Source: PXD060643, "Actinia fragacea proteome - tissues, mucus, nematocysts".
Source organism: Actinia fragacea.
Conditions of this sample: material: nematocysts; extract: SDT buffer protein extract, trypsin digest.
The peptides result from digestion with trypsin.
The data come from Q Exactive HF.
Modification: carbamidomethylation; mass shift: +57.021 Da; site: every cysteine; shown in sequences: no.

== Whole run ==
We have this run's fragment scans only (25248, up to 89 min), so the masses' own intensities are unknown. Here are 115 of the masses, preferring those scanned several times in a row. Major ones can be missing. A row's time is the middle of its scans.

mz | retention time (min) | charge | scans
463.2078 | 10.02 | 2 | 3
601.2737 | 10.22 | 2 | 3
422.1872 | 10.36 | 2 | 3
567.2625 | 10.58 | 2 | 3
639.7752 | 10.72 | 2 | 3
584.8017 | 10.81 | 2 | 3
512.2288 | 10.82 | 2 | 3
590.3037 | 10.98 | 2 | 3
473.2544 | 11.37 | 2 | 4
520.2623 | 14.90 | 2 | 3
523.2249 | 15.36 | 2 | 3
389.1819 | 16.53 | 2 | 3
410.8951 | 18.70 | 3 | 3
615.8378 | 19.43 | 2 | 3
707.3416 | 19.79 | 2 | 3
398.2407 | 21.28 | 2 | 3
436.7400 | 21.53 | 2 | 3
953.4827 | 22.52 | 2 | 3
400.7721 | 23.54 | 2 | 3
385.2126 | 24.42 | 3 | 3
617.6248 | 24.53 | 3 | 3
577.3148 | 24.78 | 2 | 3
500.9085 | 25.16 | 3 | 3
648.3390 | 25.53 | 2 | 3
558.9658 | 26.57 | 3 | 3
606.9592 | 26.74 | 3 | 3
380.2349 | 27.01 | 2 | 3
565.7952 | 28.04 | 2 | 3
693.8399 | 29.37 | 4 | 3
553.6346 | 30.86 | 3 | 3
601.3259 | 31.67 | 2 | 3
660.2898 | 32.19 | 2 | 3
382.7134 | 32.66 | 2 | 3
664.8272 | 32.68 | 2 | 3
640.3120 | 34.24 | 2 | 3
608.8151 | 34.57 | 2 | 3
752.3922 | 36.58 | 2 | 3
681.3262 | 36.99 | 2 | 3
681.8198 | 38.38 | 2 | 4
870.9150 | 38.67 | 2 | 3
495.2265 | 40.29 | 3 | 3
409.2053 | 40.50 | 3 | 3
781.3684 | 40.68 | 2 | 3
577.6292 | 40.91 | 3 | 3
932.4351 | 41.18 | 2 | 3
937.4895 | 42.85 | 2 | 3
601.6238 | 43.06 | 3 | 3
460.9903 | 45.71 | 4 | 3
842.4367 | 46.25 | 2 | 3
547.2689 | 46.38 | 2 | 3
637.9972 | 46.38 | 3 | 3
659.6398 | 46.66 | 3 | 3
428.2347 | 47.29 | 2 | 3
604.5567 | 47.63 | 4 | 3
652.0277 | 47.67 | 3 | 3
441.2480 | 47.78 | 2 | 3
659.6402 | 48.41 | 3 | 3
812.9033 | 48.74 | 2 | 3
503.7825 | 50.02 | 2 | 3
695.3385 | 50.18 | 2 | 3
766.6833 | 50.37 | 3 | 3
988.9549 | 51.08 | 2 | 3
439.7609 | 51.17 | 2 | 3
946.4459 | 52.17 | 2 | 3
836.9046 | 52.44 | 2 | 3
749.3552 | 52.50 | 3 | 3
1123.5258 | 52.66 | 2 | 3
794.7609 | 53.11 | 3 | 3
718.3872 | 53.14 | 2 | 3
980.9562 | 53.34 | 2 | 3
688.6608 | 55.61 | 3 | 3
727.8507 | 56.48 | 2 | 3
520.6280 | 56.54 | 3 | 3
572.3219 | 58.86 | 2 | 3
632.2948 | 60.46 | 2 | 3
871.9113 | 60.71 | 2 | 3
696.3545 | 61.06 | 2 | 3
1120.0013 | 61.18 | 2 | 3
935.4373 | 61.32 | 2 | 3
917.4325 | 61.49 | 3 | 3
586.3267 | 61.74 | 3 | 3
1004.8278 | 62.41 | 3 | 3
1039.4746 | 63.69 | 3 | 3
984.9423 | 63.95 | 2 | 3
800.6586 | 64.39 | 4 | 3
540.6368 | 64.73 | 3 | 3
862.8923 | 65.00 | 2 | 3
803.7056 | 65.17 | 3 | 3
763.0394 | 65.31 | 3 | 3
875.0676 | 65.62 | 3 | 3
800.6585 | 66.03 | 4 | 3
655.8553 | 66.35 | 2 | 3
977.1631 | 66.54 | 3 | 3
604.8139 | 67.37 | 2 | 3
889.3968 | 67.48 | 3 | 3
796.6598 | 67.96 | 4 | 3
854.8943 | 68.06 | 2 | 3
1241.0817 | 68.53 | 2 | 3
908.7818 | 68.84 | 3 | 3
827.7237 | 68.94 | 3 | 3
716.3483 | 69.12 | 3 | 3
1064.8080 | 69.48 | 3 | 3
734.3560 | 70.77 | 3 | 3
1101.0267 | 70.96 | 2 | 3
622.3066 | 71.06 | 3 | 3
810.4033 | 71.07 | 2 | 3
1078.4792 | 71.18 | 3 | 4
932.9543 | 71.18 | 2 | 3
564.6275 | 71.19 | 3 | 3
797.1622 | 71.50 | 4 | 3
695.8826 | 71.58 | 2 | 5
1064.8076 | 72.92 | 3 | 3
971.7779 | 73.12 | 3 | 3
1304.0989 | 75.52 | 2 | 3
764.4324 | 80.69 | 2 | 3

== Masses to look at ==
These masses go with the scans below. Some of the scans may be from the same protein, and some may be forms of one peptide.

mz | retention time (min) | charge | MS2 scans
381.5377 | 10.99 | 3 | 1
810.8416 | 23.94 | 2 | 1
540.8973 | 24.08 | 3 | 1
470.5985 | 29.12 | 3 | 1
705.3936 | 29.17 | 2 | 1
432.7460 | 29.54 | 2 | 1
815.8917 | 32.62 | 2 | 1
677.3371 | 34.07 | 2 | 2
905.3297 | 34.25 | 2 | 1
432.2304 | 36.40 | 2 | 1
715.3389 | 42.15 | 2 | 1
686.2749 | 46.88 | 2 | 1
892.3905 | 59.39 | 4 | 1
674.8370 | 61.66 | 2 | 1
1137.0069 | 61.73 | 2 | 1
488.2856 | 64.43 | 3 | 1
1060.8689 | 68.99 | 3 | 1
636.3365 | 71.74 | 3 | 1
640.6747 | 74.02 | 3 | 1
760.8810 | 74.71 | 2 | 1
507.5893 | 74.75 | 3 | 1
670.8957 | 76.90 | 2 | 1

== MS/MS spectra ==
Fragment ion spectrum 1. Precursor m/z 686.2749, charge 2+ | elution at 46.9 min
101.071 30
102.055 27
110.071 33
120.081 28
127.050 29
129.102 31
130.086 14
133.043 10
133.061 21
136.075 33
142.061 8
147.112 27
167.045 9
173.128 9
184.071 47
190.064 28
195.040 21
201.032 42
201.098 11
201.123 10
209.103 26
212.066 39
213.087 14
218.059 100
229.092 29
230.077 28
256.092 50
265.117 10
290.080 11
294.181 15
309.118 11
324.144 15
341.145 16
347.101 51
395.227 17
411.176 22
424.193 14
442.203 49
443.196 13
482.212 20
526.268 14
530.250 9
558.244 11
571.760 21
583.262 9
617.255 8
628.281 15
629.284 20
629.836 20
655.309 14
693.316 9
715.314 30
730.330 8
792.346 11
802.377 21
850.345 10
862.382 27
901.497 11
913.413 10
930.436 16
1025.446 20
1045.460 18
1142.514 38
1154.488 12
Matched peaks:
133.061	y1 +N
442.203	y4 +HAT
628.281	y5 +W
715.314	y6 +S
862.382	y7 +F
1025.446	y8 +Y
1154.488	y9 +E
218.059	b2 +GC
347.101	b3 +E
424.193	y4-H2O
190.064	a2
411.176	internal SWH
482.212	internal SWHA
558.244	internal FSWH
102.055	immonium E
110.071	immonium H
120.081	immonium F
133.043	immonium C(cam)
136.075	immonium Y
Sequence: GCEYFSWHATN
Chance of being right: 0.99
Alternatives: none
Protein: Pyruvate dehydrogenase E1 component subunit alpha (LOC116294308, A0A6P8HRK4, Actinia tenebrosa)

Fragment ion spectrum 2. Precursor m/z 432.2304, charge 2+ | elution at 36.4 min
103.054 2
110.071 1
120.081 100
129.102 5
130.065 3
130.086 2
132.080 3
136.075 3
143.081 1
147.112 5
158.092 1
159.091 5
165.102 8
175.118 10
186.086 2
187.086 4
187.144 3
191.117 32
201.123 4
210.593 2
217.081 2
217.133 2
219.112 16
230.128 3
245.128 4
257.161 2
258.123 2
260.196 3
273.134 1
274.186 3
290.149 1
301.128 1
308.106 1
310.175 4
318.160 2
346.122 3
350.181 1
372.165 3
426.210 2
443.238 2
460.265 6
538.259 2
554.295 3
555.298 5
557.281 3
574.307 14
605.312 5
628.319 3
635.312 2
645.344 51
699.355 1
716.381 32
Matched peaks:
175.118	y1 +R
274.186	y2 +V
460.265	y3 +W
574.307	y4 +N
645.344	y5 +A
716.381	y6 +A
219.112	b2 +FA
290.149	b3 +A
158.092	y1-NH3
257.161	y2-NH3
443.238	y3-NH3
557.281	y4-NH3
628.319	y5-NH3
699.355	y6-NH3
350.181	y6-NH3^2
191.117	a2
143.081	internal AA
186.086	internal AN
273.134	internal NW-CO
301.128	internal NW
372.165	internal ANW
120.081	immonium F
159.091	immonium W
Sequence: FAANWVR
Chance of being right: 0.99
Alternatives: none
Protein: Pyruvate dehydrogenase E1 component subunit alpha (LOC116294308, A0A6P8HRK4, Actinia tenebrosa)

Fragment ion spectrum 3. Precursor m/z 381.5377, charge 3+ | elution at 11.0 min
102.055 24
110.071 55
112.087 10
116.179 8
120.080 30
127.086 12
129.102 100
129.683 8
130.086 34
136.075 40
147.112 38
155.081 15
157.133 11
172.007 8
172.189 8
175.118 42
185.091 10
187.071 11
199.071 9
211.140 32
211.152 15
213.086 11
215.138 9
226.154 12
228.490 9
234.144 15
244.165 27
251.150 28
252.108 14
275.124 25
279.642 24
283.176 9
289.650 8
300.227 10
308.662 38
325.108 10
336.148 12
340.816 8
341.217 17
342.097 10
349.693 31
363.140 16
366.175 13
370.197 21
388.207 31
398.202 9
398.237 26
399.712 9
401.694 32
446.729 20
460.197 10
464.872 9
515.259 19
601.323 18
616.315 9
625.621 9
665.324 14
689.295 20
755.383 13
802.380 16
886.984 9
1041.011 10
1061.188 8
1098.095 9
Matched peaks:
147.112	y1 +K
244.165	y2 +P
341.217	y3 +P
398.237	y4 +G
755.383	y7 +LDE
446.729	y8^2 +H
515.259	y9^2 +H
251.150	b2 +LH
388.207	b3 +H
616.315	b5 +LD
308.662	b5^2
802.380	b7 +EG
401.694	b7^2
129.102	y1-H2O
130.086	y1-NH3
226.154	y2-H2O
370.197	b3-H2O
366.175	internal HLD
102.055	immonium E
110.071	immonium H
Sequence: LHHLDEGPPK
Chance of being right: 0.99
Alternatives: none
Protein: Pyruvate dehydrogenase E1 component subunit alpha (LOC116294308, A0A6P8HRK4, Actinia tenebrosa)

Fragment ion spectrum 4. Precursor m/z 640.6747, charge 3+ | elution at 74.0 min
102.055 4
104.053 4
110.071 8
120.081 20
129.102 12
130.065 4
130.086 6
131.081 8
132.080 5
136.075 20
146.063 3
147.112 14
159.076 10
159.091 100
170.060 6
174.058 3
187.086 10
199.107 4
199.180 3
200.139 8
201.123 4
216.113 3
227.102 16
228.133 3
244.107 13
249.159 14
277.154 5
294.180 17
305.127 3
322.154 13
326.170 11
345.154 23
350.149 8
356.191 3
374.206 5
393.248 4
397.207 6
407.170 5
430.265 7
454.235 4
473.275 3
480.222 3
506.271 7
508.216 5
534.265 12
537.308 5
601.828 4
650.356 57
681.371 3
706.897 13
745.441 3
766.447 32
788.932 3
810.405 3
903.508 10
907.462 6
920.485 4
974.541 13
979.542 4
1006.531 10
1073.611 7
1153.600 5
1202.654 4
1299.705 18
Matched peaks:
147.112	y1 +K
294.180	y2 +F
393.248	y3 +V
766.447	y6 +PYL
903.508	y7 +H
974.541	y8 +A
1073.611	y9 +V
537.308	y9^2
1202.654	y10 +E
601.828	y10^2
1299.705	y11 +P
650.356	y11^2
706.897	y12^2 +L
159.076	b2 +TG
345.154	b3 +W
508.216	b4 +Y
129.102	y1-H2O
130.086	y1-NH3
277.154	y2-NH3
131.081	a2
480.222	a4
199.107	internal PE-CO
216.113	internal GW-CO
227.102	internal PE
244.107	internal GW
322.154	internal WY-CO
326.170	internal PEV
350.149	internal WY
374.206	internal YLP
397.207	internal PEVA
407.170	internal GWY
473.275	internal PYLV
534.265	internal PEVAH
102.055	immonium E
110.071	immonium H
120.081	immonium F
136.075	immonium Y
159.091	immonium W
Sequence: TGWYLPEVAHPYLVFK
Chance of being right: 0.99
Alternatives: none
Protein: Glyoxalase 3-like (LOC116288450, A0A6P8HEU5, Actinia tenebrosa)

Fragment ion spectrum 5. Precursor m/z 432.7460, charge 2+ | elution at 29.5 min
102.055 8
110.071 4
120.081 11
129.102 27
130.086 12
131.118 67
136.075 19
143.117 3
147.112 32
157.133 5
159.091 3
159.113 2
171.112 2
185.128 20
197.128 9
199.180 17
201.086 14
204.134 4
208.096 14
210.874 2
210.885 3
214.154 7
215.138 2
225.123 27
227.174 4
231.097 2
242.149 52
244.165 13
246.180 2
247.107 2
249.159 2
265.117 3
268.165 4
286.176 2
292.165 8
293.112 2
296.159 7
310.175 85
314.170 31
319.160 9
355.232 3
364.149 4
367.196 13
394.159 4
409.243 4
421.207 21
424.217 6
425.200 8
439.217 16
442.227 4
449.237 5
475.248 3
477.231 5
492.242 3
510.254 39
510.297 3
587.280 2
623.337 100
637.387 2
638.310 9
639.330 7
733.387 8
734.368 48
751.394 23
Matched peaks:
147.112	y1 +K
310.175	y2 +Y
439.217	y3 +E
510.254	y4 +A
623.337	y5 +L
751.394	y6 +Q
242.149	b2 +LQ
355.232	b3 +L
129.102	y1-H2O
130.086	y1-NH3
292.165	y2-H2O
421.207	y3-H2O
492.242	y4-H2O
733.387	y6-H2O
734.368	y6-NH3
367.196	y6-H2O^2
225.123	b2-NH3
409.243	b4-NH3
214.154	a2
157.133	internal LA-CO
185.128	internal LA
201.086	internal AE
265.117	internal EY-CO
293.112	internal EY
296.159	internal LAE-H2O
314.170	internal LAE
364.149	internal AEY
442.227	internal QLAE
477.231	internal LAEY
102.055	immonium E
136.075	immonium Y
Sequence: LQLAEYK
Chance of being right: 0.99
Alternatives: none
Protein: Calmodulin-like isoform X1 (LOC116309065, A0A6P8J5S5, Actinia tenebrosa)

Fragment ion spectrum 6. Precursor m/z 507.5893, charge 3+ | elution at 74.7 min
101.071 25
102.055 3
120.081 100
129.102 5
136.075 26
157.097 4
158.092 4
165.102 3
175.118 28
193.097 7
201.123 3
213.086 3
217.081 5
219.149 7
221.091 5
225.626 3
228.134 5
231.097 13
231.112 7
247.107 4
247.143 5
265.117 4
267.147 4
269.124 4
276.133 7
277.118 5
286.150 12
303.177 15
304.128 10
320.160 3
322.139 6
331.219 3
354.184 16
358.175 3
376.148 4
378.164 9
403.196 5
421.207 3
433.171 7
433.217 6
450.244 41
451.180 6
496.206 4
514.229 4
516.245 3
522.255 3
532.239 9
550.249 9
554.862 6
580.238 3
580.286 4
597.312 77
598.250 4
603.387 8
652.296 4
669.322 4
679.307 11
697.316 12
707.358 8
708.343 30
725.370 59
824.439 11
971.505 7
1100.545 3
Matched peaks:
175.118	y1 +R
303.177	y2 +Q
450.244	y3 +F
225.626	y3^2
597.312	y4 +F
725.370	y5 +Q
824.439	y6 +V
971.505	y7 +F
1100.545	y8 +E
157.097	b2 +VG
320.160	b3 +Y
421.207	b4 +T
550.249	b5 +E
697.316	b6 +F
158.092	y1-NH3
286.150	y2-NH3
433.217	y3-NH3
580.286	y4-NH3
708.343	y5-NH3
403.196	b4-H2O
532.239	b5-H2O
679.307	b6-H2O
129.102	a2
522.255	a5
669.322	a6
193.097	internal GY-CO
213.086	internal TE-H2O
219.149	internal FV-CO
221.091	internal GY
228.134	internal VQ
231.097	internal TE
247.107	internal YT-H2O
247.143	internal FV
265.117	internal YT
276.133	internal QF
277.118	internal EF
304.128	internal GYT-H2O
322.139	internal GYT
378.164	internal TEF
451.180	internal GYTE
101.071	immonium Q
102.055	immonium E
120.081	immonium F
136.075	immonium Y
Sequence: VGYTEFVQFFQR
Chance of being right: 0.99
Alternatives: none
Protein: Calmodulin-like isoform X1 (LOC116309065, A0A6P8J5S5, Actinia tenebrosa)

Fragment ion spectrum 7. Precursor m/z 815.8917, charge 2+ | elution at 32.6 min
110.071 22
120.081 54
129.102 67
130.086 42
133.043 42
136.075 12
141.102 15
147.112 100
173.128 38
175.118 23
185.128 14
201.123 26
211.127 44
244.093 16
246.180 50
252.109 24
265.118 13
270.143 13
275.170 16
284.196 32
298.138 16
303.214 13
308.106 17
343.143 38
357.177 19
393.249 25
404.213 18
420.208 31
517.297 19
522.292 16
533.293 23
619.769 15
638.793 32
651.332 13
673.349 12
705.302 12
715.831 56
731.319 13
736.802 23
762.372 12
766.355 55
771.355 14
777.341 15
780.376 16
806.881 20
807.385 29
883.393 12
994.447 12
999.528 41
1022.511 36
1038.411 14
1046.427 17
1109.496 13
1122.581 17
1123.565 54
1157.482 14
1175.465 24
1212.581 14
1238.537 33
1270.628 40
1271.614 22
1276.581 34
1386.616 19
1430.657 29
Matched peaks:
147.112	y1 +K
246.180	y2 +V
393.249	y3 +F
522.292	y4 +E
651.332	y5 +E
780.376	y6 +E
1022.511	y8 +NK
1123.565	y9 +T
1270.628	y10 +F
1430.657	y11 +C
715.831	y11^2
766.355	y12^2 +T
201.123	b2 +VT
1109.496	b9
1238.537	b10 +E
619.769	b10^2
129.102	y1-H2O
130.086	y1-NH3
762.372	y6-H2O
343.143	b3-H2O
705.302	b6-H2O
173.128	a2
806.881	prec-H2O^2
807.385	prec-NH3^2
308.106	internal CF
120.081	immonium F
133.043	immonium C(cam)
Sequence: VTCFTNKEEEFVK
Chance of being right: 0.99
Alternatives: none
Protein: Glyoxalase 3-like (LOC116288450, A0A6P8HEU5, Actinia tenebrosa)

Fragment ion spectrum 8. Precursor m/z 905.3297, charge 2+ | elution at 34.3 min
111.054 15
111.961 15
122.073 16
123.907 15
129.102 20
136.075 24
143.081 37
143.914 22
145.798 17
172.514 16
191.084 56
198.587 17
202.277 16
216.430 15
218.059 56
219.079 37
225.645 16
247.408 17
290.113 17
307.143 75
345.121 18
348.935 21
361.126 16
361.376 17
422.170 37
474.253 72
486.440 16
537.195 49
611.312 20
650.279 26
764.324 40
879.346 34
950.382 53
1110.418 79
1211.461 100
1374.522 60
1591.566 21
Matched peaks:
307.143	y2 +CK
422.170	y3 +D
537.195	y4 +D
650.279	y5 +I
764.324	y6 +N
879.346	y7 +D
950.382	y8 +A
1110.418	y9 +C
1211.461	y10 +T
1374.522	y11 +Y
1591.566	y13 +GC
219.079	b2 +SM
129.102	y1-H2O
290.113	y2-NH3
191.084	a2
218.059	internal GC
136.075	immonium Y
Sequence: SMGCYTCADNIDDCK
Chance of being right: 0.99
Alternatives: none
Protein: Ferric-chelate reductase 1-like isoform X1 (LOC116288004, A0A6P8H540, Actinia tenebrosa)

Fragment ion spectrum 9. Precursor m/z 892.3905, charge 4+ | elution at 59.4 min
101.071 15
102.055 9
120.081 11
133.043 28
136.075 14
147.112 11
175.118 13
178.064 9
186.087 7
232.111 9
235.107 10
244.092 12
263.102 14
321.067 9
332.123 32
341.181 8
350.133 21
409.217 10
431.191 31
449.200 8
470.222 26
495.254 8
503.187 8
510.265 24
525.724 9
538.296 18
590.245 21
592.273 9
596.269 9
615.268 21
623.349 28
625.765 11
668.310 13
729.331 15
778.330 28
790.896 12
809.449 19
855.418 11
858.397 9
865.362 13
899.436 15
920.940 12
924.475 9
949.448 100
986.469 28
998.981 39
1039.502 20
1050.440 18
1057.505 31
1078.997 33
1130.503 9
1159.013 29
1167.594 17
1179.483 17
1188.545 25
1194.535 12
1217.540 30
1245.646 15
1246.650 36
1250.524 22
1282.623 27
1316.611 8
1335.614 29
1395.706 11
Matched peaks:
175.118	y1 +R
409.217	y3 +AY
510.265	y4 +T
623.349	y5 +I
809.449	y7 +SV
924.475	y8 +D
1039.502	y9 +D
1167.594	y10 +K
1282.623	y11 +D
1395.706	y12 +I
790.896	y14^2 +NA
855.418	y15^2 +E
920.940	y16^2 +M
949.448	y17^2 +G
998.981	y18^2 +V
1078.997	y19^2 +C
1159.013	y20^2 +C
1194.535	y21^2 +A
615.268	b5
778.330	b6 +Y
865.362	b7 +S
1050.440	b9 +GQ
525.724	b9^2
1179.483	b10 +E
590.245	b10^2
1250.524	b11 +A
625.765	b11^2
186.087	internal GQ
235.107	internal AY
244.092	internal EN
321.067	internal CC
101.071	immonium Q
102.055	immonium E
120.081	immonium F
133.043	immonium C(cam)
136.075	immonium Y
Sequence: GFCHLYSGQEACCVGMENAIDKDDSVITAYR
Chance of being right: 0.99
Alternatives: none
Protein: Pyruvate dehydrogenase E1 component subunit alpha (LOC116294308, A0A6P8HRK4, Actinia tenebrosa)

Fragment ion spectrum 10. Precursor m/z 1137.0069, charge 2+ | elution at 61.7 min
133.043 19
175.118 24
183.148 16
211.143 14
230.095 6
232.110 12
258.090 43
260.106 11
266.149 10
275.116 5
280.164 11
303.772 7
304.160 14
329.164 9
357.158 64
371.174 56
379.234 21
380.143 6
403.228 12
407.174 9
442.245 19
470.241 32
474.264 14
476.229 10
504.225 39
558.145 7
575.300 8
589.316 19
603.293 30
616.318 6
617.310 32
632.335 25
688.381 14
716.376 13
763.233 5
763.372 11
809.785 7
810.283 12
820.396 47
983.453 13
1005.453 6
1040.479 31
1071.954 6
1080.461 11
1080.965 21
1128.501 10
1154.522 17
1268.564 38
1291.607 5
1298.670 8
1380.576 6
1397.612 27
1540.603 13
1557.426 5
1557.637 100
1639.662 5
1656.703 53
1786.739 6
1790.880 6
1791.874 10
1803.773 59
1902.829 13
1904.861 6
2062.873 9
Matched peaks:
175.118	y1 +R
304.160	y2 +E
403.228	y3 +V
474.264	y4 +A
632.335	y6 +GT
763.372	y7 +M
820.396	y8 +G
983.453	y9 +Y
1040.479	y10 +G
1154.522	y11 +N
1268.564	y12 +N
1397.612	y13 +E
1557.637	y14 +C
1656.703	y15 +V
1803.773	y16 +F
1902.829	y17 +V
2062.873	y18 +C
1080.461	y19^2 +P
211.143	b2 +LP
371.174	b3 +C
470.241	b4 +V
617.310	b5 +F
716.376	b6 +V
1005.453	b8 +CE
1380.576	y13-NH3
1540.603	y14-NH3
1786.739	y16-NH3
1071.954	y19-NH3^2
183.148	a2
442.245	a4
589.316	a5
688.381	a6
1128.501	prec-NH3^2
230.095	internal PC-CO
232.110	internal CV-CO
258.090	internal PC
260.106	internal CV
357.158	internal PCV
407.174	internal CVF
504.225	internal PCVF
603.293	internal PCVFV
133.043	immonium C(cam)
1080.965	y19^2 M+1
Sequence: LPCVFVCENNGYGMGTAVER
Chance of being right: 0.99
Alternatives: none
Protein: Pyruvate dehydrogenase E1 component subunit alpha (LOC116294308, A0A6P8HRK4, Actinia tenebrosa)

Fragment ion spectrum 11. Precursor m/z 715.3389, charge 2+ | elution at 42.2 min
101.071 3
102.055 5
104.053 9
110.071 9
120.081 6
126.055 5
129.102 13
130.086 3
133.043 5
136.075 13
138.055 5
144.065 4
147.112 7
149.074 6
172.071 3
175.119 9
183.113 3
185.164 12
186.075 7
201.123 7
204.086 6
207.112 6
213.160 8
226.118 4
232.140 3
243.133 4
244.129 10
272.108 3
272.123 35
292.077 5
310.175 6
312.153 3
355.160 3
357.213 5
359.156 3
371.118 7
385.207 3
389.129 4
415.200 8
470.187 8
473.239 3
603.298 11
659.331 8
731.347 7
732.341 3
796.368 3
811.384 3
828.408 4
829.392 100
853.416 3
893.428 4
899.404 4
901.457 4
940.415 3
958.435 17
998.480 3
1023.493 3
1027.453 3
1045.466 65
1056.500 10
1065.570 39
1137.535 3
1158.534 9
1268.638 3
Matched peaks:
175.119	y1 +R
232.140	y2 +G
603.298	y6
732.341	y7 +E
829.392	y8 +P
415.200	y8^2
958.435	y9 +E
1045.466	y10 +S
272.123	b3 +GDV
385.207	b4 +I
811.384	y8-H2O
1027.453	y10-H2O
244.129	a3
357.213	a4
183.113	internal IS-H2O
185.164	internal VI-CO
201.123	internal IS
213.160	internal VI
102.055	immonium E
Sequence: GDVISEPEGGWAGR
Chance of being right: 0.99
Alternatives: none
Protein: WW domain-binding protein 2-like isoform X1 (LOC116307983, A0A6P8J2H3, Actinia tenebrosa)

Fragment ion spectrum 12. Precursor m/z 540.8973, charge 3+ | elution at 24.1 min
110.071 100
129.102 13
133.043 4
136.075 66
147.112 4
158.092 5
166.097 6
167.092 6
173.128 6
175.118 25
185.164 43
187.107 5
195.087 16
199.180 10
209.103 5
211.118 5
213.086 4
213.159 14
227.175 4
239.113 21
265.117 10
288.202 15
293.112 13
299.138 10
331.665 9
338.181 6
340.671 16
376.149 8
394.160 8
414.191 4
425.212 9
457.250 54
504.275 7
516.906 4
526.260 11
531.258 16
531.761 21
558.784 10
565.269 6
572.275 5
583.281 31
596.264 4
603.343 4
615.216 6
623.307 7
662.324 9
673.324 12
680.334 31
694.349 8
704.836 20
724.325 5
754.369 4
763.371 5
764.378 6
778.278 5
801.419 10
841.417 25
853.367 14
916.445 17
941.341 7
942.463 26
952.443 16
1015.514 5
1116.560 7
Matched peaks:
175.118	y1 +R
338.181	y2 +Y
425.212	y3 +S
526.260	y4 +T
583.281	y5 +G
680.334	y6 +P
340.671	y6^2
941.341	b8
158.092	y1-NH3
565.269	y5-H2O
662.324	y6-H2O
331.665	y6-H2O^2
299.138	a2
110.071	immonium H
136.075	immonium Y
Sequence: YYGHSMSDPGTSYR
Chance of being right: 0.90
Alternatives: none
Protein: Pyruvate dehydrogenase E1 component subunit alpha (LOC116294308, A0A6P8HRK4, Actinia tenebrosa)
Probable co-eluting peptide: IVYETVDKTDPNAR [z=3] - b2 213.159, y4 457.250, y5 572.275, y6 673.324, y7 801.419, y8 916.445, y9 1015.514, y10 1116.560

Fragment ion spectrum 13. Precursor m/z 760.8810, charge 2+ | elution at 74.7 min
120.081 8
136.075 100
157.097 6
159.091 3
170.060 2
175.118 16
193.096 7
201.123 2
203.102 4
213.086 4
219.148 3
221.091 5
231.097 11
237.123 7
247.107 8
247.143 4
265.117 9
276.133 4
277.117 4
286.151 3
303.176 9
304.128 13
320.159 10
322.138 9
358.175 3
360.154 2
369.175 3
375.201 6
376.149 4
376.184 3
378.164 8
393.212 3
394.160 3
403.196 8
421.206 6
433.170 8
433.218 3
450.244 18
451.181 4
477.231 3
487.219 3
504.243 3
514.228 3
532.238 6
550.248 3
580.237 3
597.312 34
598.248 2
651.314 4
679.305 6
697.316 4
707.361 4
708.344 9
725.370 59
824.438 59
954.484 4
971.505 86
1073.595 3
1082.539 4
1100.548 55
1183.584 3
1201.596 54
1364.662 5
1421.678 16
The same neutral mass as scan 6, in a different charge state and at about the same time. The peaks in common include scan 6's y1, y2, y3, y4, y5, y6, y7 and y8.
Matched peaks:
175.118	y1 +R
303.176	y2 +Q
450.244	y3 +F
597.312	y4 +F
725.370	y5 +Q
824.438	y6 +V
971.505	y7 +F
1100.548	y8 +E
1201.596	y9 +T
1364.662	y10 +Y
1421.678	y11 +G
157.097	b2 +VG
320.159	b3 +Y
421.206	b4 +T
550.248	b5 +E
697.316	b6 +F
286.151	y2-NH3
433.218	y3-NH3
708.344	y5-NH3
954.484	y7-NH3
1082.539	y8-H2O
1183.584	y9-H2O
403.196	b4-H2O
532.238	b5-H2O
679.305	b6-H2O
393.212	a4
193.096	internal GY-CO
203.102	internal TE-CO
213.086	internal TE-H2O
219.148	internal FV-CO
221.091	internal GY
231.097	internal TE
237.123	internal YT-CO
247.107	internal YT-H2O
247.143	internal FV
265.117	internal YT
276.133	internal QF
277.117	internal EF
304.128	internal GYT-H2O
322.138	internal GYT
358.175	internal EFV-H2O
360.154	internal TEF-H2O
375.201	internal FVQ
376.149	internal YTE-H2O
376.184	internal EFV
378.164	internal TEF
394.160	internal YTE
451.181	internal GYTE
477.231	internal TEFV
504.243	internal EFVQ
120.081	immonium F
136.075	immonium Y
Sequence: VGYTEFVQFFQR
Chance of being right: 0.99
Alternatives: none
Protein: Calmodulin-like isoform X1 (LOC116309065, A0A6P8J5S5, Actinia tenebrosa)

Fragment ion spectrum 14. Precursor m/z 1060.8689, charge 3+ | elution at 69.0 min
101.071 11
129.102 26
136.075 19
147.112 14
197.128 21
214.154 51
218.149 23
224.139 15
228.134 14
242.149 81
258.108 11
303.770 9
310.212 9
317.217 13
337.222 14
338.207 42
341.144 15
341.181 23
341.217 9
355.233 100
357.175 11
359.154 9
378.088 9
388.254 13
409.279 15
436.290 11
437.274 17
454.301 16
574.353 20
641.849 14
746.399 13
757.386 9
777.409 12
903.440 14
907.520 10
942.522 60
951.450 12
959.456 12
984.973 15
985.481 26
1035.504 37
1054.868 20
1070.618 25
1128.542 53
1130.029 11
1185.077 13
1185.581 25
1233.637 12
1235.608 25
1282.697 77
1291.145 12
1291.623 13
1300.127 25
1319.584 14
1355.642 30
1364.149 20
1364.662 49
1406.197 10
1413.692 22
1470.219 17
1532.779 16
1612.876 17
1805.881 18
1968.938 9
Matched peaks:
147.112	y1 +K
218.149	y2 +A
317.217	y3 +V
388.254	y4 +A
574.353	y6 +SV
746.399	y8 +GD
942.522	y10 +PV
1070.618	y11 +K
1282.697	y13 +PD
641.849	y13^2
1532.779	y15 +SY
1805.881	y18 +GSE
903.440	y18^2
1968.938	y19 +Y
984.973	y19^2
1035.504	y20^2 +T
1128.542	y21^2 +W
1185.077	y22^2 +L
1235.608	y23^2 +T
1300.127	y24^2 +E
1364.149	y25^2 +Q
1413.692	y26^2 +V
1470.219	y27^2 +L
242.149	b2 +QL
355.233	b3 +L
454.301	b4 +V
129.102	y1-H2O
1291.623	y24-NH3^2
1355.642	y25-NH3^2
224.139	b2-H2O
337.222	b3-H2O
338.207	b3-NH3
436.290	b4-H2O
437.274	b4-NH3
907.520	b8-H2O
101.071	a1
214.154	a2
1054.868	prec-H2O^3
197.128	internal PV
228.134	internal VQ
258.108	internal QE
341.144	internal QET-H2O
341.181	internal PDK
341.217	internal LVQ
357.175	internal VQE
359.154	internal QET
136.075	immonium Y
985.481	y19^2 M+1
1185.581	y22^2 M+1
1364.662	y25^2 M+1
Sequence: QLLVQETLWTYGSESYPDKPVGDSVAVAK
Chance of being right: 0.90
Alternatives: none
Protein: a variant or close relative of Alpha-N-acetylglucosaminidase (LOC116304740, A0A6P8IWN3, Actinia tenebrosa)

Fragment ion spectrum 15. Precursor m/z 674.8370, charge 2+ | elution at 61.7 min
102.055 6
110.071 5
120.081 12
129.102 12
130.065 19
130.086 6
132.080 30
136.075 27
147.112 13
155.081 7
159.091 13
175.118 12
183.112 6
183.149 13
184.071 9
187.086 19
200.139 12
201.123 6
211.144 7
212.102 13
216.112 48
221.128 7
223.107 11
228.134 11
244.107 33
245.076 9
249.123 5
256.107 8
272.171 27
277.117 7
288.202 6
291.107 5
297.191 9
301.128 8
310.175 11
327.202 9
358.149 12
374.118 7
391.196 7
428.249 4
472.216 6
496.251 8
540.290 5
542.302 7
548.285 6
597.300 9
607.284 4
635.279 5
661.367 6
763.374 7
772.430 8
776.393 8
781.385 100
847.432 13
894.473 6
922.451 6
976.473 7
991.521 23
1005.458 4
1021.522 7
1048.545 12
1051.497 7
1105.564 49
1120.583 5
Matched peaks:
147.112	y1 +K
310.175	y2 +Y
496.251	y3 +W
597.300	y4 +T
781.385	y6 +PS
391.196	y6^2
894.473	y7 +L
991.521	y8 +P
1048.545	y9 +G
1105.564	y10 +G
244.107	b2 +GW
301.128	b3 +G
358.149	b4 +G
129.102	y1-H2O
130.086	y1-NH3
763.374	y6-H2O
216.112	a2
155.081	internal GP
183.149	internal PL-CO
211.144	internal PL
212.102	internal GGP
472.216	internal PSTW
635.279	internal PSTWY
136.075	immonium Y
159.091	immonium W
Sequence: GWGGPLPSTWYK
Chance of being right: 0.99
Alternatives: none
Protein: Alpha-N-acetylglucosaminidase (LOC116304740, A0A6P8IWN3, Actinia tenebrosa)

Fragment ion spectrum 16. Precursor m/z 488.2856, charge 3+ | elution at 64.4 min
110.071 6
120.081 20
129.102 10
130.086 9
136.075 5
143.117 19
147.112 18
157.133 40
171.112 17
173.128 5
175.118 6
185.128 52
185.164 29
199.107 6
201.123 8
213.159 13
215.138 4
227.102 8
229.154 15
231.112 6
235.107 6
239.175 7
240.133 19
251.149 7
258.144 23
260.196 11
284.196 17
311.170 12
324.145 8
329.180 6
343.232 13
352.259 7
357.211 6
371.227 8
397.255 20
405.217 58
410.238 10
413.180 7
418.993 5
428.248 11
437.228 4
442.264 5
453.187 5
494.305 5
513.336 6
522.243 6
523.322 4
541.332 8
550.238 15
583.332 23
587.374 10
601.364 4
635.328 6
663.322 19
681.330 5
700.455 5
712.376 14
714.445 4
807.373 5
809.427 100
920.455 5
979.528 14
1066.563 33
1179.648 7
Matched peaks:
147.112	y1 +K
260.196	y2 +L
397.255	y3 +H
583.332	y4 +W
712.376	y5 +E
809.427	y6 +P
405.217	y6^2
979.528	y8 +GI
1066.563	y9 +S
1179.648	y10 +L
185.128	b2 +IA
284.196	b3 +V
541.332	b6 +LSG
129.102	y1-H2O
130.086	y1-NH3
523.322	b6-H2O
157.133	a2
513.336	a6
143.117	internal AV-CO
171.112	internal AV
173.128	internal LS-CO
185.164	internal VL-CO
199.107	internal PE-CO
201.123	internal LS
213.159	internal VL
227.102	internal PE
240.133	internal LSG-H2O
251.149	internal HL
258.144	internal LSG
324.145	internal WH
357.211	internal VLSG
371.227	internal AVLS
413.180	internal PEW
437.228	internal WHL
453.187	internal EWH
550.238	internal PEWH
663.322	internal PEWHL
110.071	immonium H
Sequence: IAVLSGIPEWHLK
Chance of being right: 0.99
Alternatives: none
Protein: NADH dehydrogenase [ubiquinone] iron-sulfur protein 4, mitochondrial (LOC116296806, A0A6P8I6V3, Actinia tenebrosa)

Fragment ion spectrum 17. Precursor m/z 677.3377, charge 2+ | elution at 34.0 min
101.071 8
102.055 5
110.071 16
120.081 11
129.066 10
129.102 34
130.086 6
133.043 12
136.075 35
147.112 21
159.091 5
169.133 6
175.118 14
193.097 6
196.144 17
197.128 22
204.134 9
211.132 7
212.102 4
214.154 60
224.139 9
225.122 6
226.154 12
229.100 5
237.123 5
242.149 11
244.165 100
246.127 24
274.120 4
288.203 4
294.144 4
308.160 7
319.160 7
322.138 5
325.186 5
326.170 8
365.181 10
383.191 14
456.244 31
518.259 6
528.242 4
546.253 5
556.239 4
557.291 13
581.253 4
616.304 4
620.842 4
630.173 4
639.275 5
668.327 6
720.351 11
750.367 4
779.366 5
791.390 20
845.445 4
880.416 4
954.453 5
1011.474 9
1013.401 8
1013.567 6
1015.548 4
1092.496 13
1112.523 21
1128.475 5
Matched peaks:
147.112	y1 +K
244.165	y2 +P
456.244	y4 +PD
557.291	y5 +T
720.351	y6 +Y
791.390	y7 +A
954.453	y8 +Y
1011.474	y9 +G
1112.523	y10 +T
242.149	b2 +QI
129.102	y1-H2O
130.086	y1-NH3
226.154	y2-H2O
224.139	b2-H2O
225.122	b2-NH3
325.186	b3-H2O
326.170	b3-NH3
383.191	b4-NH3
546.253	b5-NH3
616.304	b6-H2O
779.366	b7-H2O
880.416	b8-H2O
1092.496	b10-H2O
101.071	a1
214.154	a2
668.327	prec-H2O^2
322.138	internal TGY
136.075	immonium Y
Sequence: QITGYAYTPDPK
Chance of being right: 0.99
Alternatives: none
Protein: Temperature-induced lipocalin-1-like (LOC116304086, A0A6P8IR58, Actinia tenebrosa)

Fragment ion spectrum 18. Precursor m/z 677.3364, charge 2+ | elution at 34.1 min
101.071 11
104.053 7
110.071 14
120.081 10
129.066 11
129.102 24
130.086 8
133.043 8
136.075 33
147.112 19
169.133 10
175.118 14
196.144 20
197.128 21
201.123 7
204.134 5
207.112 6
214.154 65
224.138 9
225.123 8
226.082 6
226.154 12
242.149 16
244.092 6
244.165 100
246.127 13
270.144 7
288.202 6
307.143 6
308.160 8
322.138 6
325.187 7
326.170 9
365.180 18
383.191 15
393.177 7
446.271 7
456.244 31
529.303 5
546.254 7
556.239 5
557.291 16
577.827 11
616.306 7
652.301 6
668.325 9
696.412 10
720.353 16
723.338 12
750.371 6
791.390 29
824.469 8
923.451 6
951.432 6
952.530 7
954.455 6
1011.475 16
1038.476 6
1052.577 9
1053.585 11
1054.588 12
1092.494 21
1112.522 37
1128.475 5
Same precursor as scan 17 and at about the same time. Shared peaks include that scan's y2, y4, y5, y6, y7, y8, y9 and y10.
Matched peaks:
147.112	y1 +K
244.165	y2 +P
456.244	y4 +PD
557.291	y5 +T
720.353	y6 +Y
791.390	y7 +A
954.455	y8 +Y
1011.475	y9 +G
1112.522	y10 +T
242.149	b2 +QI
129.102	y1-H2O
130.086	y1-NH3
226.154	y2-H2O
224.138	b2-H2O
225.123	b2-NH3
325.187	b3-H2O
326.170	b3-NH3
383.191	b4-NH3
546.254	b5-NH3
616.306	b6-H2O
1092.494	b10-H2O
101.071	a1
214.154	a2
668.325	prec-H2O^2
322.138	internal TGY
393.177	internal TGYA
136.075	immonium Y
Sequence: QITGYAYTPDPK
Chance of being right: 0.99
Alternatives: none
Protein: Temperature-induced lipocalin-1-like (LOC116304086, A0A6P8IR58, Actinia tenebrosa)

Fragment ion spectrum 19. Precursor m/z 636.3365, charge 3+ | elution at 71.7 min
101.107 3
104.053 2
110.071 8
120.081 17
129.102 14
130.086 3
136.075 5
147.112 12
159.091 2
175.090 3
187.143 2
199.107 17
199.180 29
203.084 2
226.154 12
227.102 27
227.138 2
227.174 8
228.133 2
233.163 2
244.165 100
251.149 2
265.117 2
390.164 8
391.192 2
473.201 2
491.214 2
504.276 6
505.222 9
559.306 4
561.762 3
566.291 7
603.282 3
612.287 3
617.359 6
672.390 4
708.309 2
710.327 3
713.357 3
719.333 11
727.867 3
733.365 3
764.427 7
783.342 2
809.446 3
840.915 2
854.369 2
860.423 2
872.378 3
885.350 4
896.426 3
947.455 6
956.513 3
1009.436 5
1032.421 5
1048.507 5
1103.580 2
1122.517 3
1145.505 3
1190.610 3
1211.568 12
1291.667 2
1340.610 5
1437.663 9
Matched peaks:
147.112	y1 +K
244.165	y2 +P
559.306	y5 +TVD
672.390	y6 +I
809.446	y7 +H
956.513	y8 +F
1103.580	y9 +F
1190.610	y10 +S
1291.667	y11 +T
727.867	y12^2 +Y
840.915	y14^2 +PE
227.174	b2 +LL
129.102	y1-H2O
130.086	y1-NH3
226.154	y2-H2O
227.138	y2-NH3
199.180	a2
199.107	internal PE-CO
227.102	internal PE
251.149	internal HI
265.117	internal YT
390.164	internal PEY
491.214	internal PEYT
101.107	immonium K
110.071	immonium H
120.081	immonium F
136.075	immonium Y
Sequence: LLPEYTSFFHITVDPK
Chance of being right: 0.99
Alternatives: none
Protein: Alpha-N-acetylglucosaminidase (LOC116304740, A0A6P8IWN3, Actinia tenebrosa)

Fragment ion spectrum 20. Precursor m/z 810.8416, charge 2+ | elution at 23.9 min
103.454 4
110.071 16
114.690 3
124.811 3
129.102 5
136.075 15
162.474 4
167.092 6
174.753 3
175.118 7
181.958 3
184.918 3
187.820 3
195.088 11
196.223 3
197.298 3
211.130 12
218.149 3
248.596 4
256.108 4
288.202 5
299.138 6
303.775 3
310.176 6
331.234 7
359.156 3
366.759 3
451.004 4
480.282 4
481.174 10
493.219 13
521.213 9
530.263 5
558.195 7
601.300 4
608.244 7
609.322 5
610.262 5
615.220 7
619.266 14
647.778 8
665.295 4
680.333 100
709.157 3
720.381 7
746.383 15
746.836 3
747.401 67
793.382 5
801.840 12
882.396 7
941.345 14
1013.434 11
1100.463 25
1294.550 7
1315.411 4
The same neutral mass as scan 12, in a different charge state and at about the same time. The peaks in common include that scan's b8, y1 and y6.
Matched peaks:
175.118	y1 +R
680.333	y6
882.396	y8 +SD
1013.434	y9 +M
1100.463	y10 +S
619.266	y11^2 +H
1294.550	y12 +G
647.778	y12^2
521.213	b4
608.244	b5 +S
941.345	b8 +MSD
610.262	y11-H2O^2
299.138	a2
493.219	a4
801.840	prec-H2O^2
167.092	internal GH-CO
195.088	internal GH
110.071	immonium H
136.075	immonium Y
Sequence: YYGHSMSDPGTSYR
Chance of being right: 0.99
Alternatives: none
Protein: Pyruvate dehydrogenase E1 component subunit alpha (LOC116294308, A0A6P8HRK4, Actinia tenebrosa)

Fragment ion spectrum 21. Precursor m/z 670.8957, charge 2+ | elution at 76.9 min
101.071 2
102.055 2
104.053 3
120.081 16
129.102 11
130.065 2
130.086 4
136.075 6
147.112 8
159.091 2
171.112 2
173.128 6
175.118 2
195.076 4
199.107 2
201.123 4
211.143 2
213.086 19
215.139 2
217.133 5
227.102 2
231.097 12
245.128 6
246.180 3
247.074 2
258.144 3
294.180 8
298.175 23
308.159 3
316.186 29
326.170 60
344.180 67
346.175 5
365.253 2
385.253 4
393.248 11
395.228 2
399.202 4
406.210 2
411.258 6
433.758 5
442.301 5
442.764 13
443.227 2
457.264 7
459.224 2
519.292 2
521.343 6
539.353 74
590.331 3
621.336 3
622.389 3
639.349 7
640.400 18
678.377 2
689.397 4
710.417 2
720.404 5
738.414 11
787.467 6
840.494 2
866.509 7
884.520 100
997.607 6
Matched peaks:
147.112	y1 +K
246.180	y2 +V
442.301	y4 +PV
539.353	y5 +P
640.400	y6 +T
787.467	y7 +F
884.520	y8 +P
442.764	y8^2
997.607	y9 +L
231.097	b2 +(+42.01)-TS
344.180	b3 +L
457.264	b4 +L
129.102	y1-H2O
130.086	y1-NH3
622.389	y6-H2O
866.509	y8-H2O
433.758	y8-H2O^2
213.086	b2-H2O
326.170	b3-H2O
316.186	a3
171.112	internal TP-CO
173.128	internal SL-CO
199.107	internal TP
201.123	internal SL
211.143	internal LP
217.133	internal PF-CO
245.128	internal PF
294.180	internal PPV
346.175	internal PFT
393.248	internal PPVV
395.228	internal TPPV
411.258	internal SLLP
443.227	internal PFTP
639.349	internal PFTPPV
120.081	immonium F
Sequence: (+42.01)-TSLLPFTPPVVK
Chance of being right: 0.99
Alternatives: none
Protein: Mothers against decapentaplegic homolog (LOC116296256, A0A6P8HUL2, Actinia tenebrosa)

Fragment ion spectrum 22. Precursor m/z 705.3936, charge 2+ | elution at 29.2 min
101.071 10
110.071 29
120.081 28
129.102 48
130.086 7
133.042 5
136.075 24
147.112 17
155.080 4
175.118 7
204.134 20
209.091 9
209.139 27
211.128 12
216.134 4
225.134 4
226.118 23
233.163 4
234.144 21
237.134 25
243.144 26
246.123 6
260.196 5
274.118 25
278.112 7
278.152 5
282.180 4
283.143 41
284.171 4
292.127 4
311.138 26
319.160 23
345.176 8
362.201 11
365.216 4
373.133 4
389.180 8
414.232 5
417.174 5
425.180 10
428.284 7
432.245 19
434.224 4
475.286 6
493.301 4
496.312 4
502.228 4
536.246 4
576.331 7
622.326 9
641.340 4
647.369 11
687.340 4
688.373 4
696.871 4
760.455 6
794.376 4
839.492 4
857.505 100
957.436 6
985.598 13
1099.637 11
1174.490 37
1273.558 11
Matched peaks:
147.112	y1 +K
234.144	y2 +S
362.201	y3 +Q
475.286	y4 +L
576.331	y5 +T
647.369	y6 +A
760.455	y7 +L
857.505	y8 +P
985.598	y9 +K
493.301	y9^2
1099.637	y10 +N
311.138	b2 +FY
425.180	b3 +N
129.102	y1-H2O
130.086	y1-NH3
216.134	y2-H2O
345.176	y3-NH3
839.492	y8-H2O
536.246	b4-NH3
283.143	a2
696.871	prec-NH3^2
243.144	internal NK
278.112	internal YN
282.180	internal PLA
414.232	internal ATLQ
496.312	internal PLATL
101.071	immonium Q
120.081	immonium F
136.075	immonium Y
Sequence: FYNKPLATLQSK
Chance of being right: 0.99
Alternatives: none
Protein: Temperature-induced lipocalin-1-like (LOC116304086, A0A6P8IR58, Actinia tenebrosa)

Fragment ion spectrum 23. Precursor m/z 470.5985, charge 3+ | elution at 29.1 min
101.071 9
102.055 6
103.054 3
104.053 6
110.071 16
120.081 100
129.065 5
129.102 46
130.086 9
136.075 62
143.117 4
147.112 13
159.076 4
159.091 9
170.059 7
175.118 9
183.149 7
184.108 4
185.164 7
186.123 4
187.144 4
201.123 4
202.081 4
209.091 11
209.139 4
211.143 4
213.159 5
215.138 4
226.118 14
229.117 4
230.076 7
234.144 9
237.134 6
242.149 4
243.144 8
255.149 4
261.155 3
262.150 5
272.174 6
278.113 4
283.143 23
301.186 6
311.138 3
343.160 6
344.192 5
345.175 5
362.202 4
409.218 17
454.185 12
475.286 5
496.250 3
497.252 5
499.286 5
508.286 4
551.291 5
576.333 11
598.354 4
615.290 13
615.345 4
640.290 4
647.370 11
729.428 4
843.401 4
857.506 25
The same neutral mass as scan 22, at another charge and at about the same time. The peaks in common include that scan's b2, y1, y2, y3, y4, y5, y6 and y8.
Matched peaks:
147.112	y1 +K
234.144	y2 +S
362.202	y3 +Q
475.286	y4 +L
576.333	y5 +T
647.370	y6 +A
857.506	y8 +PL
311.138	b2 +FY
129.102	y1-H2O
130.086	y1-NH3
344.192	y3-H2O
345.175	y3-NH3
409.218	b7-NH3^2
283.143	a2
183.149	internal PL-CO
187.144	internal TL-CO
211.143	internal PL
215.138	internal TL
242.149	internal LQ
243.144	internal NK
278.113	internal YN
101.071	immonium Q
120.081	immonium F
136.075	immonium Y
Sequence: FYNKPLATLQSK
Chance of being right: 0.99
Alternatives: none
Protein: Temperature-induced lipocalin-1-like (LOC116304086, A0A6P8IR58, Actinia tenebrosa)

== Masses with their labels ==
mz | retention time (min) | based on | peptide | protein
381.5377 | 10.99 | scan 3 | LHHLDEGPPK | Pyruvate dehydrogenase E1 component subunit alpha (A0A6P8HRK4)
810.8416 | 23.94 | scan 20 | YYGHSMSDPGTSYR | Pyruvate dehydrogenase E1 component subunit alpha (A0A6P8HRK4)
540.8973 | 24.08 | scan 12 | YYGHSMSDPGTSYR | Pyruvate dehydrogenase E1 component subunit alpha (A0A6P8HRK4)
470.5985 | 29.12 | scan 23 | FYNKPLATLQSK | Temperature-induced lipocalin-1-like (A0A6P8IR58)
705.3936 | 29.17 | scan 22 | FYNKPLATLQSK | Temperature-induced lipocalin-1-like (A0A6P8IR58)
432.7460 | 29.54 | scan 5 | LQLAEYK | Calmodulin-like isoform X1 (A0A6P8J5S5)
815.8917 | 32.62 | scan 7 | VTCFTNKEEEFVK | Glyoxalase 3-like (A0A6P8HEU5)
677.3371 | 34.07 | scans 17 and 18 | QITGYAYTPDPK | Temperature-induced lipocalin-1-like (A0A6P8IR58)
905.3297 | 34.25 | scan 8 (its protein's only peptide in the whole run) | SMGCYTCADNIDDCK | Ferric-chelate reductase 1-like isoform X1 (A0A6P8H540) (rests on one peptide)
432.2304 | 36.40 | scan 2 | FAANWVR | Pyruvate dehydrogenase E1 component subunit alpha (A0A6P8HRK4)
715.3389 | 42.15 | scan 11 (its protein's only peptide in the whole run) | GDVISEPEGGWAGR | WW domain-binding protein 2-like isoform X1 (A0A6P8J2H3) (rests on one peptide)
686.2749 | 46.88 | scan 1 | GCEYFSWHATN | Pyruvate dehydrogenase E1 component subunit alpha (A0A6P8HRK4)
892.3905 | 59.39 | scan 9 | GFCHLYSGQEACCVGMENAIDKDDSVITAYR | Pyruvate dehydrogenase E1 component subunit alpha (A0A6P8HRK4)
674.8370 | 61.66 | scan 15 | GWGGPLPSTWYK | Alpha-N-acetylglucosaminidase (A0A6P8IWN3)
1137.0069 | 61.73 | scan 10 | LPCVFVCENNGYGMGTAVER | Pyruvate dehydrogenase E1 component subunit alpha (A0A6P8HRK4)
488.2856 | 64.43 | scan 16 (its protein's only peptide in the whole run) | IAVLSGIPEWHLK | NADH dehydrogenase [ubiquinone] iron-sulfur protein 4, mitochondrial (A0A6P8I6V3) (rests on one peptide)
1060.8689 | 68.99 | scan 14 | QLLVQETLWTYGSESYPDKPVGDSVAVAK | a variant or close relative of Alpha-N-acetylglucosaminidase (A0A6P8IWN3)
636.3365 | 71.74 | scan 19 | LLPEYTSFFHITVDPK | Alpha-N-acetylglucosaminidase (A0A6P8IWN3)
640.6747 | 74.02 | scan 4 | TGWYLPEVAHPYLVFK | Glyoxalase 3-like (A0A6P8HEU5)
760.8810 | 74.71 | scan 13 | VGYTEFVQFFQR | Calmodulin-like isoform X1 (A0A6P8J5S5)
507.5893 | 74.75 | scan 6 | VGYTEFVQFFQR | Calmodulin-like isoform X1 (A0A6P8J5S5)
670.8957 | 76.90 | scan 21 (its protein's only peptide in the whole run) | (+42.01)-TSLLPFTPPVVK | Mothers against decapentaplegic homolog (A0A6P8HUL2) (rests on one peptide)

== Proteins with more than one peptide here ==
- Scans 1, 2, 3, 9, 10, 12 and 20: 6 peptides of Pyruvate dehydrogenase E1 component subunit alpha (LOC116294308, A0A6P8HRK4, Actinia tenebrosa). These scans cover residues 46-55, 92-122, 219-238, 271-277, 292-305 and 384-394 of its 394 residues.
- Scans 4 and 7: 2 peptides of Glyoxalase 3-like (LOC116288450, A0A6P8HEU5, Actinia tenebrosa). These scans cover residues 21-36 and 160-172 of its 230 residues.
- Scans 5, 6 and 13: 2 peptides of Calmodulin-like isoform X1 (LOC116309065, A0A6P8J5S5, Actinia tenebrosa). These scans cover residues 45-51 and 172-183 of its 185 residues.
- Scans 14, 15 and 19: 3 peptides of Alpha-N-acetylglucosaminidase (LOC116304740, A0A6P8IWN3, Actinia tenebrosa) or of its close relatives.
- Scans 17, 18, 22 and 23: 2 peptides of Temperature-induced lipocalin-1-like (LOC116304086, A0A6P8IR58, Actinia tenebrosa). These scans cover residues 85-96 and 173-184 of its 206 residues.